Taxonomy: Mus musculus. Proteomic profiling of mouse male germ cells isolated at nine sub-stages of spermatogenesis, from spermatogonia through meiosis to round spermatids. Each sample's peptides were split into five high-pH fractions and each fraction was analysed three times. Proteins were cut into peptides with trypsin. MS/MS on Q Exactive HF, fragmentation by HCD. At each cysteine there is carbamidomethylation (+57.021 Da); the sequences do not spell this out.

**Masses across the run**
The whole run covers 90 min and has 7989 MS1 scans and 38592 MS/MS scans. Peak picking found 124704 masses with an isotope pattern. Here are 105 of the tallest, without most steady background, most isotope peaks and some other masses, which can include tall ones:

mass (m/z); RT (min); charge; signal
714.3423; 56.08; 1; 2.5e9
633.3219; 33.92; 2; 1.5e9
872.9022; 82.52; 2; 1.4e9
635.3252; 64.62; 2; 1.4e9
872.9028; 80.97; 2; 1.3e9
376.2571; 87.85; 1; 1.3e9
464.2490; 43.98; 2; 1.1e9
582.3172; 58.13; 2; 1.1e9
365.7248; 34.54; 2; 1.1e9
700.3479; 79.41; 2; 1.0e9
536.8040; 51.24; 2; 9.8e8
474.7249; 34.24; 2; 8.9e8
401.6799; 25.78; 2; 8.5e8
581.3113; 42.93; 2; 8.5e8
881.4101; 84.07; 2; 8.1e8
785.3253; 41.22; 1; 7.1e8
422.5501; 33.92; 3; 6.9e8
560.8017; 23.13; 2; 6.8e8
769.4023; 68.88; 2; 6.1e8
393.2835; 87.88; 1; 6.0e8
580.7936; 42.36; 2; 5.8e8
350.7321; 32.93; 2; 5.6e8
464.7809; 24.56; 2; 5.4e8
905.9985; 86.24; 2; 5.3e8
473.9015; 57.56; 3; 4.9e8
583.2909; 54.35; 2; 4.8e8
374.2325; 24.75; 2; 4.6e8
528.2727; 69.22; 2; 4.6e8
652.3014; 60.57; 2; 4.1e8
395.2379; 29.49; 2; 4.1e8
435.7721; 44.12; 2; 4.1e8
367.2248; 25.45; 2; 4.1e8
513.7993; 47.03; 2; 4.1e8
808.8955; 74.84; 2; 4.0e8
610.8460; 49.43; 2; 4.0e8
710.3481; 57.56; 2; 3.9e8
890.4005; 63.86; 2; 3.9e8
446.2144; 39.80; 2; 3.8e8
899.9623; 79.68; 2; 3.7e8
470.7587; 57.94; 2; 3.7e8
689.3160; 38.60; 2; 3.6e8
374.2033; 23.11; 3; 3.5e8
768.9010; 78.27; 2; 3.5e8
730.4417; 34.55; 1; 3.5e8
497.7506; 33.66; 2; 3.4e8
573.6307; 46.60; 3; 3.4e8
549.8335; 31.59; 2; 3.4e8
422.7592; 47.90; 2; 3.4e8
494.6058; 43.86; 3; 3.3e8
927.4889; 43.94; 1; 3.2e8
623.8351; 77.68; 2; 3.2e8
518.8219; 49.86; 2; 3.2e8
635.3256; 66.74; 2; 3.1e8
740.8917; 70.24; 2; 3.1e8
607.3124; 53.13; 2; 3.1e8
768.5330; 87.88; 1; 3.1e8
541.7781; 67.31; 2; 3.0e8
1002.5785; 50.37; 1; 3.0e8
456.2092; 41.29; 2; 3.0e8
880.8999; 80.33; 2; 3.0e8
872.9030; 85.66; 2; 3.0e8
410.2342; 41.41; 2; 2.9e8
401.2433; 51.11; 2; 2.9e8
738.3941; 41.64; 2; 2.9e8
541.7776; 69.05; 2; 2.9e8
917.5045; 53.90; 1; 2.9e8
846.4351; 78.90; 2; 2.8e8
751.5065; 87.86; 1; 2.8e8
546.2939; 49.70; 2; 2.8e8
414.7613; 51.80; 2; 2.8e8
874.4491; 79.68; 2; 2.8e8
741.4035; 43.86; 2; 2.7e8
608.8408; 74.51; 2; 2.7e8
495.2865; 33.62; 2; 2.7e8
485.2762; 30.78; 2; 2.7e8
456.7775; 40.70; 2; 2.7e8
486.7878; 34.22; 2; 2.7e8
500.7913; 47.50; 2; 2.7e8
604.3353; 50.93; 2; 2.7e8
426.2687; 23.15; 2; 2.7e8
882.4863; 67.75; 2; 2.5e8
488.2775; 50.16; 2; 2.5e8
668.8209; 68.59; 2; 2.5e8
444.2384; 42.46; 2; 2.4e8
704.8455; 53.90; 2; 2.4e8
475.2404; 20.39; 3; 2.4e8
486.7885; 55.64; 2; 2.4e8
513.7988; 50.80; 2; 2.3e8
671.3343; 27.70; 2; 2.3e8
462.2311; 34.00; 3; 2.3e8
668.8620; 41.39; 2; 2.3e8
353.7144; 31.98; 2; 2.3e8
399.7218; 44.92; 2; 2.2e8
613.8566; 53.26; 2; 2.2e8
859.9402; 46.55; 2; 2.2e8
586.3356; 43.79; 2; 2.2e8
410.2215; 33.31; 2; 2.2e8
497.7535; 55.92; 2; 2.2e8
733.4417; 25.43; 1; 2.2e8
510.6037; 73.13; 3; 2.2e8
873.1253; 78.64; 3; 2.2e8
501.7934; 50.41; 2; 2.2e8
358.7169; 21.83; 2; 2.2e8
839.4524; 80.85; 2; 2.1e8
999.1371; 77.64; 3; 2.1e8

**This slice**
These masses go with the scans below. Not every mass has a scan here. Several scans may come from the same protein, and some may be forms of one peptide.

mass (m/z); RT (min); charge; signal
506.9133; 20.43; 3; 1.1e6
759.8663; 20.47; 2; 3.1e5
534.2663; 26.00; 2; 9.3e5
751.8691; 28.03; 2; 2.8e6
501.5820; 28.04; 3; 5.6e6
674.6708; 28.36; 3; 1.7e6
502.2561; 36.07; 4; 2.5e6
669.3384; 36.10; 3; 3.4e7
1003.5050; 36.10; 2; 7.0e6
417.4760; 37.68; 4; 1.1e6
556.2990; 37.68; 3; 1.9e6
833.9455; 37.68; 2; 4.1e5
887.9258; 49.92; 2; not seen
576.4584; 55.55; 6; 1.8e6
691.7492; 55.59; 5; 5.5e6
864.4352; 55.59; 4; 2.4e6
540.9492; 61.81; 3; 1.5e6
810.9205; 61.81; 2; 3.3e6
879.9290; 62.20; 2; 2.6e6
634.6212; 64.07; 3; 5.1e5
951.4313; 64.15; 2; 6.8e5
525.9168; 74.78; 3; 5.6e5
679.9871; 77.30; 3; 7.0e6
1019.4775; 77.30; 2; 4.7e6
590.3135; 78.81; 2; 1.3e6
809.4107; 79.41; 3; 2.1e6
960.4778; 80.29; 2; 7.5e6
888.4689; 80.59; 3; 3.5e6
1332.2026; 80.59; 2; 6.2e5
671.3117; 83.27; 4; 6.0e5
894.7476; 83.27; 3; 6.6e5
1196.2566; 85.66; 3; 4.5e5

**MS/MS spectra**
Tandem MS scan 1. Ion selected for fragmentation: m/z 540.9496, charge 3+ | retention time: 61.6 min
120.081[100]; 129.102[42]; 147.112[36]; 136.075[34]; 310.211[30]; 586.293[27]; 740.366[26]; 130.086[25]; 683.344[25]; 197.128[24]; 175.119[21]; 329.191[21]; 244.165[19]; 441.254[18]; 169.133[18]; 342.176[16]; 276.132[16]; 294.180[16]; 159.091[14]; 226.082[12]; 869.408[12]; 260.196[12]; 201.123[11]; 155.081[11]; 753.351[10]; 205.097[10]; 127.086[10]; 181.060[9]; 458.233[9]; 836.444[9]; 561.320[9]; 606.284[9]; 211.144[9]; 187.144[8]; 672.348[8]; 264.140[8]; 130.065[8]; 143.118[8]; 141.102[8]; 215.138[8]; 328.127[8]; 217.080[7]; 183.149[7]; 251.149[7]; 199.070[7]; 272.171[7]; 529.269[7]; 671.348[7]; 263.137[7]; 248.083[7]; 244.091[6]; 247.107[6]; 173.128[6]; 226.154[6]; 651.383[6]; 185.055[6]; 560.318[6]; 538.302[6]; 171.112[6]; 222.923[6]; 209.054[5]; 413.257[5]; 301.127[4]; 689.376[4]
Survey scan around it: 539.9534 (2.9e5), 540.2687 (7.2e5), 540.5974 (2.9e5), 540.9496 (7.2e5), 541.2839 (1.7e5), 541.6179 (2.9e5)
Annotation: y1 at 175.119 | y2 at 272.171 | y3 at 329.191 | y4 at 458.233 | y5 at 529.269 | y6 at 586.293 | y7 at 683.344 | y7²⁺ at 342.176 | y8 at 740.366 | y9 at 869.408 | b2 at 197.128 | b3 at 310.211 | b4 at 441.254 | b5 at 538.302 | b6 at 651.383 | a2 at 169.133 | a4 at 413.257
Interpretation: PVLMPLTEGPGAEGPR (99%)

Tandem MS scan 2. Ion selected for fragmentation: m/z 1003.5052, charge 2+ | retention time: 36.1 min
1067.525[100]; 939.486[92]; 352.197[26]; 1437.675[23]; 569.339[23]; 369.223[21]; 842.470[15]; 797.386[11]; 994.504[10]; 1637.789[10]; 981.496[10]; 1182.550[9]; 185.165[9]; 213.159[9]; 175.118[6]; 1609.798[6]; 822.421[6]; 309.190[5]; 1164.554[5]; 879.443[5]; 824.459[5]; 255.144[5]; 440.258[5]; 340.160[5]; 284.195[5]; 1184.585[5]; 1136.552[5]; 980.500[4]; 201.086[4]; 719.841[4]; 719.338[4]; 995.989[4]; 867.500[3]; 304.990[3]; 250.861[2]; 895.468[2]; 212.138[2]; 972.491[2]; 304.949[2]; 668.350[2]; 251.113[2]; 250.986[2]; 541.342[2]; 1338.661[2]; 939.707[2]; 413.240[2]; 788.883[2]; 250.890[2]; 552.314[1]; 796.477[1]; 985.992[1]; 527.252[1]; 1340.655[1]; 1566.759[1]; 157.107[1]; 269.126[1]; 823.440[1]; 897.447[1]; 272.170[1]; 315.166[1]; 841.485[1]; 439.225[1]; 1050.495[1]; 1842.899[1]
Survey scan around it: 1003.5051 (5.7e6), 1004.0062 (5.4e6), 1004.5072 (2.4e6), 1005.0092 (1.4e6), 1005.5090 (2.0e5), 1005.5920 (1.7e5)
Annotation: y1 at 175.118 | y2 at 272.170 | y3 at 369.223 | y4 at 440.258 | y6 at 668.350 | y8 at 822.421 | y9 at 879.443 | y10 at 980.500 | y11 at 1067.525 | y12 at 1182.550 | y15 at 1437.675 | y15²⁺ at 719.338 | y16²⁺ at 797.386 | b2 at 213.159 | b3 at 284.195 | b4 at 413.240 | b5 at 569.339 | b8 at 824.459 | b9 at 939.486 | b12 at 1184.585 | b14 at 1338.661 | b16 at 1566.759 | b17 at 1637.789 | y1-H2O at 157.107 | y2-NH3 at 255.144 | y3-NH3 at 352.197 | y11-NH3 at 1050.495 | y12-H2O at 1164.554 | y16-NH3²⁺ at 788.883 | b5-NH3 at 552.314 | a2 at 185.165 | a5 at 541.342 | a17 at 1609.798 | prec-H2O²⁺ at 994.504 | int. AE at 201.086 | y15²⁺+i at 719.841
Interpretation: IVAERPGTN(+0.98)STGPGPMAPPR (99%)

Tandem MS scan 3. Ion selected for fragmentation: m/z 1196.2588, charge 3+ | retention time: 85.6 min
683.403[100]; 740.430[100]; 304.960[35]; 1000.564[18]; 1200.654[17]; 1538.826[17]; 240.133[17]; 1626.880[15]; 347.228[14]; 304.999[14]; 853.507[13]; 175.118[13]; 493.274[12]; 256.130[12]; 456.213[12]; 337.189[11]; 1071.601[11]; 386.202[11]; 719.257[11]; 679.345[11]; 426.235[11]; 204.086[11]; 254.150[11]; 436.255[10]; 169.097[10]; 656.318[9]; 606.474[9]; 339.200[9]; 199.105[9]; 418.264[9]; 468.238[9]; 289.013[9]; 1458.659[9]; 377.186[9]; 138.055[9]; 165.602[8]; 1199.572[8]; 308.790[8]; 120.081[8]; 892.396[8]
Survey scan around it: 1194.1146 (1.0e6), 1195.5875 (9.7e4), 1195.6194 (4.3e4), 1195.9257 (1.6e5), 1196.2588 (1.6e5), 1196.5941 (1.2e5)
Annotation: y3 at 347.228 | y4 at 418.264 | y7 at 683.403 | y8 at 740.430 | y9 at 853.507 | y10 at 1000.564 | y11 at 1071.601 | y12 at 1200.654 | y16 at 1538.826 | b4 at 386.202 | y3-NH3²⁺ at 165.602 | b3-H2O at 254.150 | int. PA at 169.097 | int. PT at 199.105 | int. PAA at 240.133 | int. SPA at 256.130 | int. PAAV at 339.200 | int. PPAAV at 436.255 | F immonium at 120.081
Interpretation: ASLNPFDEDDLSSPTEGAISPAAVEAFLGPPAAVTK isolated at M+2 (90%)

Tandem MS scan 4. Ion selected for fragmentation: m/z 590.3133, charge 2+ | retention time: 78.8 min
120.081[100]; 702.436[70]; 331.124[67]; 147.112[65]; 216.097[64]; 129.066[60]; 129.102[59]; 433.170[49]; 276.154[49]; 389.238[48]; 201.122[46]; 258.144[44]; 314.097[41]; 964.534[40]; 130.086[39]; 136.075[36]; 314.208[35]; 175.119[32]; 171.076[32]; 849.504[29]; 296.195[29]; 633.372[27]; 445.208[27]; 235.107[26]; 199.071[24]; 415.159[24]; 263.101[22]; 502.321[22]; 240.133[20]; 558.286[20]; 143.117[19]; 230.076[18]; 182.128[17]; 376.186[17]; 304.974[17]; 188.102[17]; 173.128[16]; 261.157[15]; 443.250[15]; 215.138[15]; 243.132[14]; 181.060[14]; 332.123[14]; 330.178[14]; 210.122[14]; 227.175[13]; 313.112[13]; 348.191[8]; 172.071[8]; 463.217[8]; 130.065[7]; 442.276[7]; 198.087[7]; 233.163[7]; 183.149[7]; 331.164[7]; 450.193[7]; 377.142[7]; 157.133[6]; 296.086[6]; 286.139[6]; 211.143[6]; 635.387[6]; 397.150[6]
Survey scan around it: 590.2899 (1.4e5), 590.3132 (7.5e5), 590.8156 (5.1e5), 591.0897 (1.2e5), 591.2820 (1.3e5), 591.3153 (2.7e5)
Annotation: y1 at 147.112 | y2 at 276.154 | y3 at 389.238 | y4 at 502.321 | y6 at 702.436 | y7 at 849.504 | y8 at 964.534 | b2 at 216.097 | b3 at 331.124 | y1-H2O at 129.102 | y1-NH3 at 130.086 | y2-H2O at 258.144 | b2-H2O at 198.087 | b2-NH3 at 199.071 | b3-H2O at 313.112 | b3-NH3 at 314.097 | a2 at 188.102 | int. LS-CO at 173.128 | int. LS at 201.122 | int. LE-CO at 215.138 | int. LL at 227.175 | int. ND at 230.076 | int. FL-CO at 233.163 | int. DF-CO at 235.107 | int. LE at 243.132 | int. FL at 261.157 | int. DF at 263.101 | int. LSL-H2O at 296.195 | int. LSL at 314.208 | int. FLS-H2O at 330.178 | int. FLS at 348.191 | int. DFL at 376.186 | int. NDF at 377.142 | int. SLLE at 443.250 | int. DFLS at 463.217 | F immonium at 120.081
Interpretation: TNDFLSLLEK (99%)

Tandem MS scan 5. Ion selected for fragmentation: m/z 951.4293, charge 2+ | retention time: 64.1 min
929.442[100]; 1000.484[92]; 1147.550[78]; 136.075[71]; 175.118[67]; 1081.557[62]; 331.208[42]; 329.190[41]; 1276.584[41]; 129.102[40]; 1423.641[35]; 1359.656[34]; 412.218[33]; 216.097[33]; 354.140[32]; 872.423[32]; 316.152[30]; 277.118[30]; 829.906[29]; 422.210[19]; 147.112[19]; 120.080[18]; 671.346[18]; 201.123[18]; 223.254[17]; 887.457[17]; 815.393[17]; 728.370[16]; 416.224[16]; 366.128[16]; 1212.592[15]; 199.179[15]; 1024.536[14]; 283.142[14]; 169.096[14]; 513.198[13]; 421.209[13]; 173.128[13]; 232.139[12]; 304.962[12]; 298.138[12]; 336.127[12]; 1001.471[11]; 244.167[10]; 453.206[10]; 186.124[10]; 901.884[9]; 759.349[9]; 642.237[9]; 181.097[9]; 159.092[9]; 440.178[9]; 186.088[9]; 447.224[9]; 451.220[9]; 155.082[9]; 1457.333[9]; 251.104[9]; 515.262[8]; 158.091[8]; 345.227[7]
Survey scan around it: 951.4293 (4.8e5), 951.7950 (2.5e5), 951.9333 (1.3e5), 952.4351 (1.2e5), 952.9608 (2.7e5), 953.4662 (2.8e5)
Annotation: y1 at 175.118 | y2 at 232.139 | y3 at 329.190 | y4 at 416.224 | y7 at 671.346 | y8 at 728.370 | y9 at 815.393 | y10 at 872.423 | y11 at 929.442 | y12 at 1000.484 | y13 at 1147.550 | y14 at 1276.584 | y15 at 1423.641 | b2 at 201.123 | b3 at 316.152 | y1-NH3 at 158.091 | b3-H2O at 298.138 | a2 at 173.128 | int. GP at 155.082 | int. AGG at 186.088 | int. FE at 277.118 | int. SDY at 366.128 | int. YFE at 440.178 | int. SDYF at 513.198 | F immonium at 120.080 | Y immonium at 136.075
Interpretation: ISDYFEFAGGSGPGTSPGR (99%)

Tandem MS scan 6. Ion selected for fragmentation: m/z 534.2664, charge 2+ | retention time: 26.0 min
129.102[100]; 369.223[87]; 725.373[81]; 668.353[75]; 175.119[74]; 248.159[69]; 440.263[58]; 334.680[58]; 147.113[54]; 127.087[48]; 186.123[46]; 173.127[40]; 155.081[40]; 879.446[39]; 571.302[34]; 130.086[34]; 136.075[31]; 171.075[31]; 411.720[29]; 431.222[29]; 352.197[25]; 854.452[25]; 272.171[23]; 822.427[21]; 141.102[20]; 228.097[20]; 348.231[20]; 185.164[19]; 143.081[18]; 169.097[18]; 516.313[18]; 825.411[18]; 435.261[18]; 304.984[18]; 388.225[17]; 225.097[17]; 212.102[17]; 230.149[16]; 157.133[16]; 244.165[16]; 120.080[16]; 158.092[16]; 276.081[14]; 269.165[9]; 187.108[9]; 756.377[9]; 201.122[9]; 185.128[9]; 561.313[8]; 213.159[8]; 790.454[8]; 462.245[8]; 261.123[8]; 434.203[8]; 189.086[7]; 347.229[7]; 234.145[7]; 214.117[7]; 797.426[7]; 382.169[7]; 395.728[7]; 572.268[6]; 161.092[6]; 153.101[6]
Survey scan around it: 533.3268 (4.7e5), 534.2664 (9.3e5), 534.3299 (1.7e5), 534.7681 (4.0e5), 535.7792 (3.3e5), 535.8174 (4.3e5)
Against scan 2, the neutral mass is about 938.48 Da lighter. Recurring here: scan 2's y1, y2, y3, y4, y6, y8 and y9.
Annotation: y1 at 175.119 | y2 at 272.171 | y3 at 369.223 | y4 at 440.263 | y5 at 571.302 | y6 at 668.353 | y6²⁺ at 334.680 | y7 at 725.373 | y8 at 822.427 | y8²⁺ at 411.720 | y9 at 879.446 | b2 at 189.086 | y1-NH3 at 158.092 | y3-NH3 at 352.197 | b2-H2O at 171.075 | b3-H2O at 228.097 | b5-H2O at 382.169 | a2 at 161.092 | int. GP-CO at 127.087 | int. AP-CO at 141.102 | int. GP at 155.081 | int. AP at 169.097 | int. GPG at 212.102
Interpretation: STGPGPMAPPR (99%)

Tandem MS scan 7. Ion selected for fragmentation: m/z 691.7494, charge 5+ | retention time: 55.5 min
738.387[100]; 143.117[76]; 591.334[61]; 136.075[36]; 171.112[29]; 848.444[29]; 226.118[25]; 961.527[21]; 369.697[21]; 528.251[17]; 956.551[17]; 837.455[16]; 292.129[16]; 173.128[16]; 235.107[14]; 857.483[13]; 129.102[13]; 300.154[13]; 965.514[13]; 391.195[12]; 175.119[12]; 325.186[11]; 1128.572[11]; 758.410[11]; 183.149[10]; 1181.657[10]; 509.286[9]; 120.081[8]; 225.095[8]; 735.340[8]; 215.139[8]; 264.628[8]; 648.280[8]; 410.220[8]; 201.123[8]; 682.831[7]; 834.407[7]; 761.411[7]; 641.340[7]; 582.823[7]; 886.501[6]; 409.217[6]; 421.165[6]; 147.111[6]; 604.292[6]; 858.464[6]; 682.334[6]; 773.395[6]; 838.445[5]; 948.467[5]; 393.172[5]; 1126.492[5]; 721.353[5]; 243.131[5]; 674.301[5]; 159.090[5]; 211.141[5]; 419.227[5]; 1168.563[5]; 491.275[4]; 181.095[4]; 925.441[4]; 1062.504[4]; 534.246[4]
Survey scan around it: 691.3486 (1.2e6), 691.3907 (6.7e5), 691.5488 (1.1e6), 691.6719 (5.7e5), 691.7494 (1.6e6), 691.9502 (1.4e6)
Annotation: y1 at 175.119 | y3 at 391.195 | y4 at 528.251 | y4²⁺ at 264.628 | y5 at 641.340 | y6 at 738.387 | y6²⁺ at 369.697 | y7 at 837.455 | y7²⁺ at 419.227 | y8 at 965.514 | y9 at 1128.572 | b2 at 171.112 | b3 at 300.154 | b9³⁺ at 325.186 | a2 at 143.117 | int. TV-CO at 173.128 | int. TV at 201.123 | int. IE-CO at 215.139 | int. HS at 225.095 | int. IE at 243.131 | int. YQ at 292.129 | Y immonium at 136.075
Interpretation: GIELAVRPHSAPEYKDETMTVYQVPIHSER isolated at M+2 (90%)

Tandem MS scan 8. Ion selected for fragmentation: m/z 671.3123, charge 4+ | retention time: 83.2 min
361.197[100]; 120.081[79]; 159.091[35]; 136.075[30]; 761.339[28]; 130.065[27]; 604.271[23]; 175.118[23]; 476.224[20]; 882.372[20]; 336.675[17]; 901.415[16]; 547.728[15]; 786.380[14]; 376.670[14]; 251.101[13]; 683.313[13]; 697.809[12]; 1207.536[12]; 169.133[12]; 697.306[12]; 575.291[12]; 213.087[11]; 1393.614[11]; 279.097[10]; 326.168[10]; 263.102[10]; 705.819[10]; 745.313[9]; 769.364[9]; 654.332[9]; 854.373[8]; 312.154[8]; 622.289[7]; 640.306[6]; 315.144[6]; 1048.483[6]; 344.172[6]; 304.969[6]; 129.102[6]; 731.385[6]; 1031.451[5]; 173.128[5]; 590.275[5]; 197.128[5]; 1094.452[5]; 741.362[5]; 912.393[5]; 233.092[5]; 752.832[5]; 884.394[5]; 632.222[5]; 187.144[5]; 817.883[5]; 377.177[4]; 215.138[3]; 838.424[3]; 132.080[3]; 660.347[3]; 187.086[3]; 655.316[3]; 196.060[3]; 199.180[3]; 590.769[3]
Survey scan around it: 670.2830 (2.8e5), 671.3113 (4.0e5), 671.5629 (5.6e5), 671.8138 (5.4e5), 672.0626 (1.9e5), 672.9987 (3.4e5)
Annotation: y1 at 175.118 | y2 at 361.197 | y3 at 476.224 | y4 at 575.291 | y5²⁺ at 336.675 | y6 at 786.380 | y7 at 901.415 | y8 at 1048.483 | b2 at 279.097 | b5 at 632.222 | b6 at 745.313 | b7 at 882.372 | b9 at 1094.452 | b9²⁺ at 547.728 | b10 at 1207.536 | b10²⁺ at 604.271 | b11 at 1393.614 | b11²⁺ at 697.306 | b12²⁺ at 761.339 | b13²⁺ at 817.883 | y2-NH3 at 344.172 | y5-H2O at 654.332 | y5-NH3 at 655.316 | y6-NH3 at 769.364 | y7-NH3 at 884.394 | y8-NH3 at 1031.451 | b12-NH3²⁺ at 752.832 | a2 at 251.101 | a7 at 854.373 | int. PV-CO at 169.133 | int. PV at 197.128 | int. PD at 213.087 | int. FD at 263.102 | int. PVD at 312.154 | int. WQ at 315.144 | int. PDL at 326.168 | int. PDLWQ at 640.306 | F immonium at 120.081 | Y immonium at 136.075 | W immonium at 159.091 | b11²⁺+i at 697.809
Interpretation: YDTDHLHPDLWQIFDNPVDWR (99%)

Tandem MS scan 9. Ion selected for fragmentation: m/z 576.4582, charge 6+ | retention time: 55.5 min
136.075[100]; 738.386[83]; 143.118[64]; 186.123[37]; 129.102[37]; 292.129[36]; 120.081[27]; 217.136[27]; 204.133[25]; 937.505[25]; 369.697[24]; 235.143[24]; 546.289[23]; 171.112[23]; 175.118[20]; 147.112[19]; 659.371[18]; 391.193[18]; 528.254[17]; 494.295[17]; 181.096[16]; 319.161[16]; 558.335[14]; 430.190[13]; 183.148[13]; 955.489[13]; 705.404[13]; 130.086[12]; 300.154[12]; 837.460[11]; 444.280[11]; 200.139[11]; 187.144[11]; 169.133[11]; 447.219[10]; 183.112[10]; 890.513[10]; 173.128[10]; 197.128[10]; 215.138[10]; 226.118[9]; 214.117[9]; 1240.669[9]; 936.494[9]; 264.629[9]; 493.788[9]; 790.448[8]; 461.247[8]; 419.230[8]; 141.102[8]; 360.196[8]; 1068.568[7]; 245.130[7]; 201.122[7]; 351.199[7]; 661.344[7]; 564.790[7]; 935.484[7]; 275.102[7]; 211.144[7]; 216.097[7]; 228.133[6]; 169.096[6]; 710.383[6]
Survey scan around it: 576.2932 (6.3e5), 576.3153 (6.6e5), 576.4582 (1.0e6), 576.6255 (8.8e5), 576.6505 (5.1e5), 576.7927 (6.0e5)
Annotation: y1 at 175.118 | y3 at 391.193 | y4 at 528.254 | y4²⁺ at 264.629 | y6 at 738.386 | y6²⁺ at 369.697 | y7 at 837.460 | y7²⁺ at 419.230 | y9²⁺ at 564.790 | b2 at 171.112 | b3 at 300.154 | a2 at 143.118 | Y immonium at 136.075
Interpretation: GIELAVRPHSAPEYKDETMTVYQVPIHSER isolated at M+1 (90%)

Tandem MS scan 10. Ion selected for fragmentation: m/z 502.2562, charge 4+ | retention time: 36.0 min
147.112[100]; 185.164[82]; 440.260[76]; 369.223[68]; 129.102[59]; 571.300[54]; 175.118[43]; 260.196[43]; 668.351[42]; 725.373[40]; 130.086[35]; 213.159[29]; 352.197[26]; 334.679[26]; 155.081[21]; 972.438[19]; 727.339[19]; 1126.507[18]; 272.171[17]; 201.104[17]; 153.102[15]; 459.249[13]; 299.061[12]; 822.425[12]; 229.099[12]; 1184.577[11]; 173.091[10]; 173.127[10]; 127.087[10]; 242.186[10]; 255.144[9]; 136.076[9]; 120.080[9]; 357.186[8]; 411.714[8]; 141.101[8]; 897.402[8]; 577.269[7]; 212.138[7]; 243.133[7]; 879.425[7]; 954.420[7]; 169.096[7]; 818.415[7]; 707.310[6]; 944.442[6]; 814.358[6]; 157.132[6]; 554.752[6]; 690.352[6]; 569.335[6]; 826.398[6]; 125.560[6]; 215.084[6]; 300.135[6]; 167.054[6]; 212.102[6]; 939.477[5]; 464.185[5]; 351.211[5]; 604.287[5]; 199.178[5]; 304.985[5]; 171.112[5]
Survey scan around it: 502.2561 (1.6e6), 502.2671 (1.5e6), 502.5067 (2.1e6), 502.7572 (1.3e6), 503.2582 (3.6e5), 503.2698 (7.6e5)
The same neutral mass as scan 2, in a different charge state and at about the same time. Shared peaks include that scan's b9, b12, y1, y2, y3, y4, y6 and y8.
Annotation: y1 at 175.118 | y2 at 272.171 | y3 at 369.223 | y4 at 440.260 | y5 at 571.300 | y6 at 668.351 | y6²⁺ at 334.679 | y7 at 725.373 | y8 at 822.425 | y8²⁺ at 411.714 | b2 at 213.159 | b5 at 569.335 | b9 at 939.477 | b12 at 1184.577 | y2-NH3 at 255.144 | y3-H2O at 351.211 | y3-NH3 at 352.197 | a2 at 185.164 | int. PG-CO at 127.087 | int. AP-CO at 141.101 | int. PG at 155.081 | int. AP at 169.096 | int. VA at 171.112 | int. PM-CO at 201.104 | int. GPG at 212.102 | int. PM at 229.099 | int. PMA at 300.135 | int. AER at 357.186
Interpretation: IVAERPGTN(+0.98)STGPGPMAPPR (90%)

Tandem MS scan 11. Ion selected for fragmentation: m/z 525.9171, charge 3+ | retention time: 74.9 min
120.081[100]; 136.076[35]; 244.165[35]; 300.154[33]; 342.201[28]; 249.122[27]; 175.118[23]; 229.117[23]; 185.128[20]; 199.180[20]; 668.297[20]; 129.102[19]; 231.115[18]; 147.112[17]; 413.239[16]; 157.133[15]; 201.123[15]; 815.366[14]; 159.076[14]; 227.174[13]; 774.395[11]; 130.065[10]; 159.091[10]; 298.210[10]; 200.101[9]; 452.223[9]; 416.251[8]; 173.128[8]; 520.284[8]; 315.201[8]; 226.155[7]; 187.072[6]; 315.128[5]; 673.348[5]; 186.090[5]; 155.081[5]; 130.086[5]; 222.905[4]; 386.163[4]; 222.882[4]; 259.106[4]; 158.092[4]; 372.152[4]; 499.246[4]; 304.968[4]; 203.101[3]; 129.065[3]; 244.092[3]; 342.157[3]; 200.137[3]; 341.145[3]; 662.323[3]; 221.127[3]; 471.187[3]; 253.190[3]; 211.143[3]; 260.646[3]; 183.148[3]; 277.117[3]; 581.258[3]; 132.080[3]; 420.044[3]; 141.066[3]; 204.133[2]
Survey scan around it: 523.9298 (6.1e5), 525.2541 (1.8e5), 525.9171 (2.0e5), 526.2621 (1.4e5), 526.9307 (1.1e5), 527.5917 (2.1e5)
Annotation: y1 at 175.118 | y3 at 452.223 | y4 at 581.258 | y5 at 668.297 | y6 at 815.366 | b2 at 187.072 | b3 at 244.092 | b4 at 315.128 | b5 at 386.163 | b6 at 499.246 | y1-NH3 at 158.092 | a2 at 159.076 | int. AGA at 200.101 | F immonium at 120.081 | Y immonium at 136.076
Interpretation: DAGAALYVFSEYNR (99%)

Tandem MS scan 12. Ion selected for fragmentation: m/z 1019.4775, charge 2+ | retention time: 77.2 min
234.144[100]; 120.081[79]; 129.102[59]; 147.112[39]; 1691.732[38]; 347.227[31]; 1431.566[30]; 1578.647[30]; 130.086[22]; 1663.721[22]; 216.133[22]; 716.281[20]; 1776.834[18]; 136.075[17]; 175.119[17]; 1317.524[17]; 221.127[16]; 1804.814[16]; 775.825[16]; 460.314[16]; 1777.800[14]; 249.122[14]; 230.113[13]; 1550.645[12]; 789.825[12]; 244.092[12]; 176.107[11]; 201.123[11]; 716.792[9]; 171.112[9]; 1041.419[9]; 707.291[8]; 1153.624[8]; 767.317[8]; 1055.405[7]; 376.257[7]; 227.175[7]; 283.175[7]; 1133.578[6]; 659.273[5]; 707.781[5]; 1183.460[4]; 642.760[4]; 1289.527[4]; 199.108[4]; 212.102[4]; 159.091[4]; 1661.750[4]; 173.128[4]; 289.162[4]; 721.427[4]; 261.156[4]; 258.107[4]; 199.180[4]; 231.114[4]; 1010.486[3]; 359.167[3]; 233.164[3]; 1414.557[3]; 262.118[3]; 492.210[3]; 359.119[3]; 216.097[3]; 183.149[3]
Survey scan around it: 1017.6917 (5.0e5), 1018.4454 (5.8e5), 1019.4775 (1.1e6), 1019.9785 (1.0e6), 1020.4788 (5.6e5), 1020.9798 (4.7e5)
Annotation: y1 at 147.112 | y2 at 234.144 | y3 at 347.227 | y4 at 460.314 | y6 at 721.427 | y9 at 1153.624 | y13 at 1661.750 | b2 at 249.122 | b4 at 492.210 | b8 at 1041.419 | b10 at 1317.524 | b10²⁺ at 659.273 | b11 at 1431.566 | b11²⁺ at 716.281 | b12 at 1578.647 | b12²⁺ at 789.825 | b13 at 1691.732 | b14 at 1804.814 | y1-H2O at 129.102 | y1-NH3 at 130.086 | y2-H2O at 216.133 | b2-H2O at 231.114 | b3-H2O at 359.167 | b11-NH3 at 1414.557 | b11-H2O²⁺ at 707.291 | b11-NH3²⁺ at 707.781 | a2 at 221.127 | a12 at 1550.645 | prec-H2O²⁺ at 1010.486 | int. IS-CO at 173.128 | int. LI-CO at 199.180 | int. IS at 201.123 | int. TQ-H2O at 212.102 | int. QD-CO at 216.097 | int. LI at 227.175 | int. TQ at 230.113 | int. QD at 244.092 | int. NF at 262.118 | int. QDD at 359.119 | F immonium at 120.081 | Y immonium at 136.075
Interpretation: FTQDDYDRFENFLISK (99%)

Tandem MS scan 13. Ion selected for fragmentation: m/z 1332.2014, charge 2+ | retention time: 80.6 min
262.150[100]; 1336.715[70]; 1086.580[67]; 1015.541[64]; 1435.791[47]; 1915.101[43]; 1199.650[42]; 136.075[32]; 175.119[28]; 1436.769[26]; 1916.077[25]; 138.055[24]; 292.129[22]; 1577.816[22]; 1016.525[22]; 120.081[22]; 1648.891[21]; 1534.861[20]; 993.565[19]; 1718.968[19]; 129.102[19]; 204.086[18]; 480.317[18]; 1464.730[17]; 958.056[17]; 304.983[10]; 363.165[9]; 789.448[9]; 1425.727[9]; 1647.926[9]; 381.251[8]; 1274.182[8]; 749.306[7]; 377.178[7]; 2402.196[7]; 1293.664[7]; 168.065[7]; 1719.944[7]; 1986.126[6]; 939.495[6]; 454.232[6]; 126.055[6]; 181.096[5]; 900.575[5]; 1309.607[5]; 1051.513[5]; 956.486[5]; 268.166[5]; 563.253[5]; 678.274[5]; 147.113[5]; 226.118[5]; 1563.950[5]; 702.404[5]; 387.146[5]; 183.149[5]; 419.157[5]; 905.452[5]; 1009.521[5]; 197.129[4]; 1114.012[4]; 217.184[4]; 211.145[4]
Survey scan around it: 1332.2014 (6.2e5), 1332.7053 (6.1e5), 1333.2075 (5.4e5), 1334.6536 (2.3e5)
Annotation: y1 at 175.119 | y2 at 262.150 | y3 at 377.178 | y6 at 702.404 | y7 at 789.448 | y9 at 1015.541 | y10 at 1086.580 | y11 at 1199.650 | y12 at 1336.715 | y13 at 1435.791 | y14 at 1534.861 | y15 at 1647.926 | y16 at 1718.968 | y18 at 1915.101 | y18²⁺ at 958.056 | y19 at 1986.126 | y19²⁺ at 993.565 | b2 at 292.129 | b3 at 363.165 | b5 at 563.253 | b6 at 678.274 | b7 at 749.306 | b14 at 1464.730 | b15 at 1577.816 | b16 at 1648.891 | int. PV at 197.129 | int. APV at 268.166 | int. PVAL at 381.251 | int. PVALV at 480.317 | Y immonium at 136.075
Interpretation: YQAEADAPVALVVHIAPESVLIDSR (99%)

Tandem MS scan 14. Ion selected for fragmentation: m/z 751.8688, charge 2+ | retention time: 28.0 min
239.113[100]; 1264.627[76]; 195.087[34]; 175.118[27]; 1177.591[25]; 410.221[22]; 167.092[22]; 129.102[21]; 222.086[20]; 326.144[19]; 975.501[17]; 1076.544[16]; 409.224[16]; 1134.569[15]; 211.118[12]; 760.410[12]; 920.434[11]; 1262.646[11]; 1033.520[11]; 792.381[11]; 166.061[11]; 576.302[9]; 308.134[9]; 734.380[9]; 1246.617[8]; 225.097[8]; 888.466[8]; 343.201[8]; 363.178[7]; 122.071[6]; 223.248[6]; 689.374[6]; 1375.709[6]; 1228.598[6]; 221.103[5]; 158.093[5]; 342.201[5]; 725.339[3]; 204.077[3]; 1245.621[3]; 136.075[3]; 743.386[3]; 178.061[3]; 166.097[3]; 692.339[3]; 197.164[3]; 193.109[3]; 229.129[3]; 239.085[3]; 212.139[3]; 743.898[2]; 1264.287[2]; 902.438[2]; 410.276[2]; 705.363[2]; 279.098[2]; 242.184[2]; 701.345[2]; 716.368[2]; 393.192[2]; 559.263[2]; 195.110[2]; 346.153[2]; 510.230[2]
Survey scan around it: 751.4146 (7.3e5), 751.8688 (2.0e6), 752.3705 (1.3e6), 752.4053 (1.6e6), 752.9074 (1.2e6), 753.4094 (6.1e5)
Annotation: y1 at 175.118 | y3 at 363.178 | y6 at 689.374 | y7 at 760.410 | y8 at 888.466 | y9 at 975.501 | y10 at 1076.544 | y11 at 1177.591 | y12 at 1264.627 | y13²⁺ at 701.345 | b2 at 239.113 | b3 at 326.144 | y1-NH3 at 158.093 | y3-NH3 at 346.153 | y5-NH3 at 559.263 | y7-NH3 at 743.386 | y12-H2O at 1246.617 | y13-H2O²⁺ at 692.339 | b2-H2O at 221.103 | b3-H2O at 308.134 | b5-H2O at 510.230 | a2 at 211.118 | int. HS at 225.097
Interpretation: THSTTSQAINVGMR (99%)

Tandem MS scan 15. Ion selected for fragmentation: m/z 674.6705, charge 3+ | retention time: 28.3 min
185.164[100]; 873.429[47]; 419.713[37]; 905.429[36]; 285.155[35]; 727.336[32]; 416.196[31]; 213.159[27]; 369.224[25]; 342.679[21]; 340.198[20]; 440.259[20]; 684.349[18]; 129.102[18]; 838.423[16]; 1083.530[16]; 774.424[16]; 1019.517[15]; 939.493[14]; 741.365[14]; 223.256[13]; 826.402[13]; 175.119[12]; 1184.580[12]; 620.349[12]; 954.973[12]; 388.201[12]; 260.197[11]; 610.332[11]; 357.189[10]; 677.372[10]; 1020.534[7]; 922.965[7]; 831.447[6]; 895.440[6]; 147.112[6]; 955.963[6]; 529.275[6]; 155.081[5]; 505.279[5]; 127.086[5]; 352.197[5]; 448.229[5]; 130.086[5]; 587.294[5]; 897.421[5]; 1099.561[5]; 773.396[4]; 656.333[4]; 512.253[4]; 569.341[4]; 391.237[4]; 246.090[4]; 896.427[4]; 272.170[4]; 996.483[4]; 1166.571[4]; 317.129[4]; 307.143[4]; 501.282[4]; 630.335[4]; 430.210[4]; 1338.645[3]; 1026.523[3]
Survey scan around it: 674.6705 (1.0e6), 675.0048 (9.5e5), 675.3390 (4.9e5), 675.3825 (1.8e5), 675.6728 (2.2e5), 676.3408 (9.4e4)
Relative to scan 2, this peptide measures about 15.99 Da heavier. The peaks in common include that scan's b5, b9, b12, b14, y1, y2, y3 and y4. Moved by the same mass: scan 2's y6 to 684.349, y8 to 838.423, y9 to 895.440, y10 to 996.483, y11 to 1083.530.
Annotation: y1 at 175.119 | y2 at 272.170 | y3 at 369.224 | y4 at 440.259 | y5 at 587.294 | y6 at 684.349 | y6²⁺ at 342.679 | y7 at 741.365 | y8 at 838.423 | y8²⁺ at 419.713 | y9 at 895.440 | y9²⁺ at 448.229 | y10 at 996.483 | y11 at 1083.530 | y15²⁺ at 727.336 | y18²⁺ at 905.429 | y19²⁺ at 954.973 | b2 at 213.159 | b5 at 569.341 | b9 at 939.493 | b10 at 1026.523 | b12 at 1184.580 | b14 at 1338.645 | y3-NH3 at 352.197 | y6-CH4SO at 620.349 | y7-CH4SO at 677.372 | y8-CH4SO at 774.424 | y9-CH4SO at 831.447 | y11-CH4SO at 1019.517 | y18-CH4SO²⁺ at 873.429 | y18-H2O²⁺ at 896.427 | y19-CH4SO²⁺ at 922.965 | b12-H2O at 1166.571 | a2 at 185.164 | int. PG-CO at 127.086 | int. PG at 155.081 | int. AER at 357.189
Interpretation: IVAERPGTN(+0.98)STGPGPM(+15.99)APPR (95%)

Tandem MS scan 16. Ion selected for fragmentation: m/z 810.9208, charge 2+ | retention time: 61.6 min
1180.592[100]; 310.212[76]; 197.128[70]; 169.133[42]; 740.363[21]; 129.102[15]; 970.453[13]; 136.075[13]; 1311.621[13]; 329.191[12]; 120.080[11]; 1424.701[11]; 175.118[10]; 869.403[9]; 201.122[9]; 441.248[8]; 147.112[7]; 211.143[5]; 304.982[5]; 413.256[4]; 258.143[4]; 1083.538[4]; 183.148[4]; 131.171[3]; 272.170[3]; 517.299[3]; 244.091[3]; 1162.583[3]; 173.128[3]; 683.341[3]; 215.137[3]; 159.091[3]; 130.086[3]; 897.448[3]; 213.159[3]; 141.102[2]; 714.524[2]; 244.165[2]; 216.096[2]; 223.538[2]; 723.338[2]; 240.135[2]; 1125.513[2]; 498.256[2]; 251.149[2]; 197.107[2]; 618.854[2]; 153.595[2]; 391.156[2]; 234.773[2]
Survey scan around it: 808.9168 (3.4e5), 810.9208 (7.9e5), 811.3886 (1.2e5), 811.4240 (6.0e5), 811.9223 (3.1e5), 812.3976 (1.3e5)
Same neutral mass as scan 1, at another charge and at about the same time. Recurring here: that scan's b3, b4, y1, y2, y3, y7, y8 and y9.
Annotation: y1 at 175.118 | y2 at 272.170 | y3 at 329.191 | y7 at 683.341 | y8 at 740.363 | y9 at 869.403 | y10 at 970.453 | y11 at 1083.538 | y12 at 1180.592 | y13 at 1311.621 | y14 at 1424.701 | b2 at 197.128 | b3 at 310.212 | b4 at 441.248 | y8-NH3 at 723.338 | y12-H2O at 1162.583 | a2 at 169.133 | a4 at 413.256 | int. PL-CO at 183.148 | int. PL at 211.143 | int. VL at 213.159 | int. LT at 215.137 | int. PLTEG at 498.256
Interpretation: PVLMPLTEGPGAEGPR (99%)

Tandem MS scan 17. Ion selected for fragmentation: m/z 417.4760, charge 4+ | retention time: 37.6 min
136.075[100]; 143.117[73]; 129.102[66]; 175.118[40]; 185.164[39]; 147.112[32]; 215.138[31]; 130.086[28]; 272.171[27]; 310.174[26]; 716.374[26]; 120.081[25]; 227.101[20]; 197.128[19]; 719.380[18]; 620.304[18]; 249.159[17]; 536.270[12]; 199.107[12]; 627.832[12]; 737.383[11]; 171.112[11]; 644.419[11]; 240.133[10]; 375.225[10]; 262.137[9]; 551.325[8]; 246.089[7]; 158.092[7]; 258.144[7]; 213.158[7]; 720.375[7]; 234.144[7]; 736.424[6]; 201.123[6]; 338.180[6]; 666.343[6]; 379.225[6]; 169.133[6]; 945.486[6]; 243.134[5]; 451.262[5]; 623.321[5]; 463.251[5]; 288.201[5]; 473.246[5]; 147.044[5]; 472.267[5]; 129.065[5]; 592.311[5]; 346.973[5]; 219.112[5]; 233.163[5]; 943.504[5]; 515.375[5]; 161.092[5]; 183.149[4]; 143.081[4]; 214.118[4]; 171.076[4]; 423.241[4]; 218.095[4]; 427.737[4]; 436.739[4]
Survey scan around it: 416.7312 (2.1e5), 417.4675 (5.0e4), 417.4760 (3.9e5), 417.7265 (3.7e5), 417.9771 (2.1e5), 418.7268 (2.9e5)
Annotation: y1 at 147.112 | y2 at 310.174 | y4 at 536.270 | y10²⁺ at 592.311 | y11²⁺ at 627.832 | b2 at 171.112 | y1-H2O at 129.102 | y1-NH3 at 130.086 | a2 at 143.117 | Y immonium at 136.075
Interpretation: GIELAVRPHSAPEYK (90%)

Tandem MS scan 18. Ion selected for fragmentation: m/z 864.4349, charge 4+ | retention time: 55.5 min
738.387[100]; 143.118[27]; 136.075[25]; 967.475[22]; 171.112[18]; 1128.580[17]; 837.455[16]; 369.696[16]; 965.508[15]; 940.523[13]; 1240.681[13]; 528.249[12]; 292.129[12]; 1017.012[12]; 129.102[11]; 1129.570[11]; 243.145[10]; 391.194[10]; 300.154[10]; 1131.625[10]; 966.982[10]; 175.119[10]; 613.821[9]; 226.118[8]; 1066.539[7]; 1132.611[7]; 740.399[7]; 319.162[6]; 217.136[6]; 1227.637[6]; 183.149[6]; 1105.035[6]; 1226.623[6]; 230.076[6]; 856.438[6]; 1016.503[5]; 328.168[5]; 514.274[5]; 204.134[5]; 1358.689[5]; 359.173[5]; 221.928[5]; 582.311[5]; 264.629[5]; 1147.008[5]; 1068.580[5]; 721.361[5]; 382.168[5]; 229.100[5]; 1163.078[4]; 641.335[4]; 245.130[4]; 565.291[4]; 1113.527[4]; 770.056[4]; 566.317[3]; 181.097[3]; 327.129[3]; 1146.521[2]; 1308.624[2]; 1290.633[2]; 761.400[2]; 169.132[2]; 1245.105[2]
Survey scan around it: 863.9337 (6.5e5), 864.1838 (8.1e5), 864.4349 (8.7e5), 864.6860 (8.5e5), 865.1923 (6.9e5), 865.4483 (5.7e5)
Annotation: y1 at 175.119 | y3 at 391.194 | y4 at 528.249 | y4²⁺ at 264.629 | y5 at 641.335 | y6 at 738.387 | y6²⁺ at 369.696 | y7 at 837.455 | y8 at 965.508 | y9 at 1128.580 | y10 at 1227.637 | y16²⁺ at 966.982 | b2 at 171.112 | b3 at 300.154 | b11 at 1131.625 | b11²⁺ at 566.317 | b21²⁺ at 1163.078 | b23²⁺ at 1308.624 | y6-NH3 at 721.361 | b20-NH3²⁺ at 1105.035 | a2 at 143.118 | int. YQ at 292.129 | Y immonium at 136.075 | y16²⁺+i at 967.475
Interpretation: GIELAVRPHSAPEYKDETMTVYQVPIHSER isolated at M+2 (90%)

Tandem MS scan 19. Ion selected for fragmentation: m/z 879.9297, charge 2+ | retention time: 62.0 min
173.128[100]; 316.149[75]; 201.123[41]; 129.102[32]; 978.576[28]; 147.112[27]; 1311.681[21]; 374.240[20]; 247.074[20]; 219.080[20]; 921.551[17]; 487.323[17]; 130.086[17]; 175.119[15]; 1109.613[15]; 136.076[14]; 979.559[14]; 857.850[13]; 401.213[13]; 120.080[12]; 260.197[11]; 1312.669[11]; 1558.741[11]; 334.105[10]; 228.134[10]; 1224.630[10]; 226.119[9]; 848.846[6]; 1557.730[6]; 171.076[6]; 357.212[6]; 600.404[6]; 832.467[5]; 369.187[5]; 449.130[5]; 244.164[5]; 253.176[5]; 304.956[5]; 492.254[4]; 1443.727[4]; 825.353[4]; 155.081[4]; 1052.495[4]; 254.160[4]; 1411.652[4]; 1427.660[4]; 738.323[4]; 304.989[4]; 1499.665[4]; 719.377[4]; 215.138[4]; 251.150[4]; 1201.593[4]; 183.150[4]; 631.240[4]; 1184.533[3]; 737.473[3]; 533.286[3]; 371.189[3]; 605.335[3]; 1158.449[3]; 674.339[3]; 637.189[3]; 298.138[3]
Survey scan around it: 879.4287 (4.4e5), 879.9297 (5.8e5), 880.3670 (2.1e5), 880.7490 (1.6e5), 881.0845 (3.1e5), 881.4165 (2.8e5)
Annotation: y1 at 147.112 | y2 at 260.197 | y3 at 374.240 | y4 at 487.323 | y5 at 600.404 | y6 at 737.473 | y8 at 921.551 | y9 at 978.576 | y10 at 1109.613 | y11 at 1224.630 | y12 at 1311.681 | y14 at 1557.730 | b2 at 201.123 | b3 at 316.149 | b11 at 1158.449 | y1-H2O at 129.102 | y1-NH3 at 130.086 | y3-NH3 at 357.212 | b3-H2O at 298.138 | b6-H2O at 631.240 | a2 at 173.128 | int. GP at 155.081 | int. MS at 219.080 | int. IN at 228.134 | int. DM at 247.074 | int. HI at 251.150 | int. DMS at 334.105 | int. DMSD at 449.130 | y14+i at 1558.741
Interpretation: TVDMSDMGPSHIINIK isolated at M+1 (99%)

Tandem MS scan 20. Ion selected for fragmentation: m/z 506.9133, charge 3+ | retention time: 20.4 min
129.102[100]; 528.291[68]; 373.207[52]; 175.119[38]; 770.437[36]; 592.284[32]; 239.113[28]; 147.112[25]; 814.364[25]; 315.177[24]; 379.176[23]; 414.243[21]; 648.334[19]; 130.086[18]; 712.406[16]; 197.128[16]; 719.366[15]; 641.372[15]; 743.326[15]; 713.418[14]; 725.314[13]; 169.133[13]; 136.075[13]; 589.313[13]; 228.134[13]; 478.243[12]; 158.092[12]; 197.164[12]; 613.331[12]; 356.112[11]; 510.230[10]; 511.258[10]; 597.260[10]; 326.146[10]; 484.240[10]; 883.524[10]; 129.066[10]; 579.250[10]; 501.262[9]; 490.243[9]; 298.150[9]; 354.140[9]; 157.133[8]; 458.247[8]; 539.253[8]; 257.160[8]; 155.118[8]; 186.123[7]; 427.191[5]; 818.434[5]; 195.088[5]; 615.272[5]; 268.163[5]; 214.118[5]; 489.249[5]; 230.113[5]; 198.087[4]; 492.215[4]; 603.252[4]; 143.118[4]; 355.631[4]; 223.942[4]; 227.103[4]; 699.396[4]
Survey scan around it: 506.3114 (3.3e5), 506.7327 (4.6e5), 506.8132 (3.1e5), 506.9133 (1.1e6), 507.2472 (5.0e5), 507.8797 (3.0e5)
Against scan 14, this peptide measures about 16.00 Da heavier. Recurring here: scan 14's b2, b3 and y1. Shifted by that mass: that scan's y3 to 379.176.
Annotation: y1 at 175.119 | y3 at 379.176 | y4 at 478.243 | y5 at 592.284 | b2 at 239.113 | b3 at 326.146 | b4 at 427.191 | b6 at 615.272 | b7 at 743.326 | b8 at 814.364 | y1-NH3 at 158.092 | y3-CH4SO at 315.177 | y4-CH4SO at 414.243 | y5-CH4SO at 528.291 | y6-CH4SO at 641.372 | y7-CH4SO at 712.406 | b5-H2O at 510.230 | b6-H2O at 597.260 | b7-H2O at 725.314 | a3 at 298.150
Interpretation: THSTTSQAINVGM(+15.99)R (99%)

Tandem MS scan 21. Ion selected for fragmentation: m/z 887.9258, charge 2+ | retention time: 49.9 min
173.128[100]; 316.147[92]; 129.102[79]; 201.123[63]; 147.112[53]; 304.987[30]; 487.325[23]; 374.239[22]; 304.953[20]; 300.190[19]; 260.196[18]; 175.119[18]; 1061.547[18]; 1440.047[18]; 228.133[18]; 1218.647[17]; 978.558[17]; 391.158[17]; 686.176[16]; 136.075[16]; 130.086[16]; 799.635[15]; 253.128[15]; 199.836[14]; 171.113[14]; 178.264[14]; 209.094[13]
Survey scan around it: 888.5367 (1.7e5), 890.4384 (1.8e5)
Annotation: y1 at 147.112 | y2 at 260.196 | y3 at 374.239 | y4 at 487.325 | b2 at 201.123 | b3 at 316.147 | y1-H2O at 129.102 | y1-NH3 at 130.086 | a2 at 173.128 | int. IN at 228.133
Interpretation: TVDMSDM(+15.99)GPSHIINIK isolated at M+1 (75%); else TVDM(+15.99)SDMGPSHIINIK isolated at M+1 (15%)

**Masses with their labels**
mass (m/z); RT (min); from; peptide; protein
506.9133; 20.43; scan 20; THSTTSQAINVGM(+15.99)R; Elac2
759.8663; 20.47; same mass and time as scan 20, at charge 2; THSTTSQAINVGM(+15.99)R; Elac2
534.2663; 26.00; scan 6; STGPGPMAPPR; Trim28
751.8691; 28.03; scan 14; THSTTSQAINVGMR; Elac2
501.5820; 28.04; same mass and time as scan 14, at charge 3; THSTTSQAINVGMR; Elac2
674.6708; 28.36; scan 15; IVAERPGTN(+0.98)STGPGPM(+15.99)APPR; Trim28
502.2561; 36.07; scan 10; IVAERPGTN(+0.98)STGPGPMAPPR; Trim28
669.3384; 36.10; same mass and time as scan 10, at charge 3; IVAERPGTN(+0.98)STGPGPMAPPR; Trim28
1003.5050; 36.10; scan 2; IVAERPGTN(+0.98)STGPGPMAPPR; Trim28
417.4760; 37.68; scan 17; GIELAVRPHSAPEYK; Elac2
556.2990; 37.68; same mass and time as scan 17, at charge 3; GIELAVRPHSAPEYK; Elac2
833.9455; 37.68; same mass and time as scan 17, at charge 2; GIELAVRPHSAPEYK; Elac2
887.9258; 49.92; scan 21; TVDMSDM(+15.99)GPSHIINIK isolated at M+1 (site uncertain); Polr3d
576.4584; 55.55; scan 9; GIELAVRPHSAPEYKDETMTVYQVPIHSER isolated at M+1; Elac2
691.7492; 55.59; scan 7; GIELAVRPHSAPEYKDETMTVYQVPIHSER isolated at M+2; Elac2
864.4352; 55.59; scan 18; GIELAVRPHSAPEYKDETMTVYQVPIHSER isolated at M+2; Elac2
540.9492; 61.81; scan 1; PVLMPLTEGPGAEGPR; Trim28
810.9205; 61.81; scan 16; PVLMPLTEGPGAEGPR; Trim28
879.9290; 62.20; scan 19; TVDMSDMGPSHIINIK isolated at M+1; Polr3d
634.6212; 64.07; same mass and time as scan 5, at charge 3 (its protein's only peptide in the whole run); ISDYFEFAGGSGPGTSPGR; Tlk2 (rests on one peptide)
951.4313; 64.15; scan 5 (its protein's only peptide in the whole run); ISDYFEFAGGSGPGTSPGR; Tlk2 (rests on one peptide)
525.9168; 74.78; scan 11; DAGAALYVFSEYNR; Elac2
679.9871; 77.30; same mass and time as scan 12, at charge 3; FTQDDYDRFENFLISK; Nlrp4c
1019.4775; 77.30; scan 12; FTQDDYDRFENFLISK; Nlrp4c
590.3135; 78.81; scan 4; TNDFLSLLEK; Hat1
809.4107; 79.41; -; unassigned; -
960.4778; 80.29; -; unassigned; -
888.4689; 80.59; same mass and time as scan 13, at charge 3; YQAEADAPVALVVHIAPESVLIDSR; Elac2
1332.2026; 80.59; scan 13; YQAEADAPVALVVHIAPESVLIDSR; Elac2
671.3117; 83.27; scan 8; YDTDHLHPDLWQIFDNPVDWR; Plod3
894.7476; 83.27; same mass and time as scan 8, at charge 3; YDTDHLHPDLWQIFDNPVDWR; Plod3
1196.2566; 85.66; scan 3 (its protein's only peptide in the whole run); ASLNPFDEDDLSSPTEGAISPAAVEAFLGPPAAVTK isolated at M+2; Rbsn (rests on one peptide)

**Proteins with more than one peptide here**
- Scans 1, 2, 6, 10, 15 and 16: 3 peptides of Transcription intermediary factor 1-beta (Trim28, Q62318). These scans cover residues 409-428 and 576-591 of its 834 residues.
- Scans 7, 9, 11, 13, 14, 17, 18 and 20: 5 peptides of Zinc phosphodiesterase ELAC protein 2 (Elac2, Q80Y81). These scans cover residues 61-74, 152-181, 325-349 and 697-710 of its 831 residues.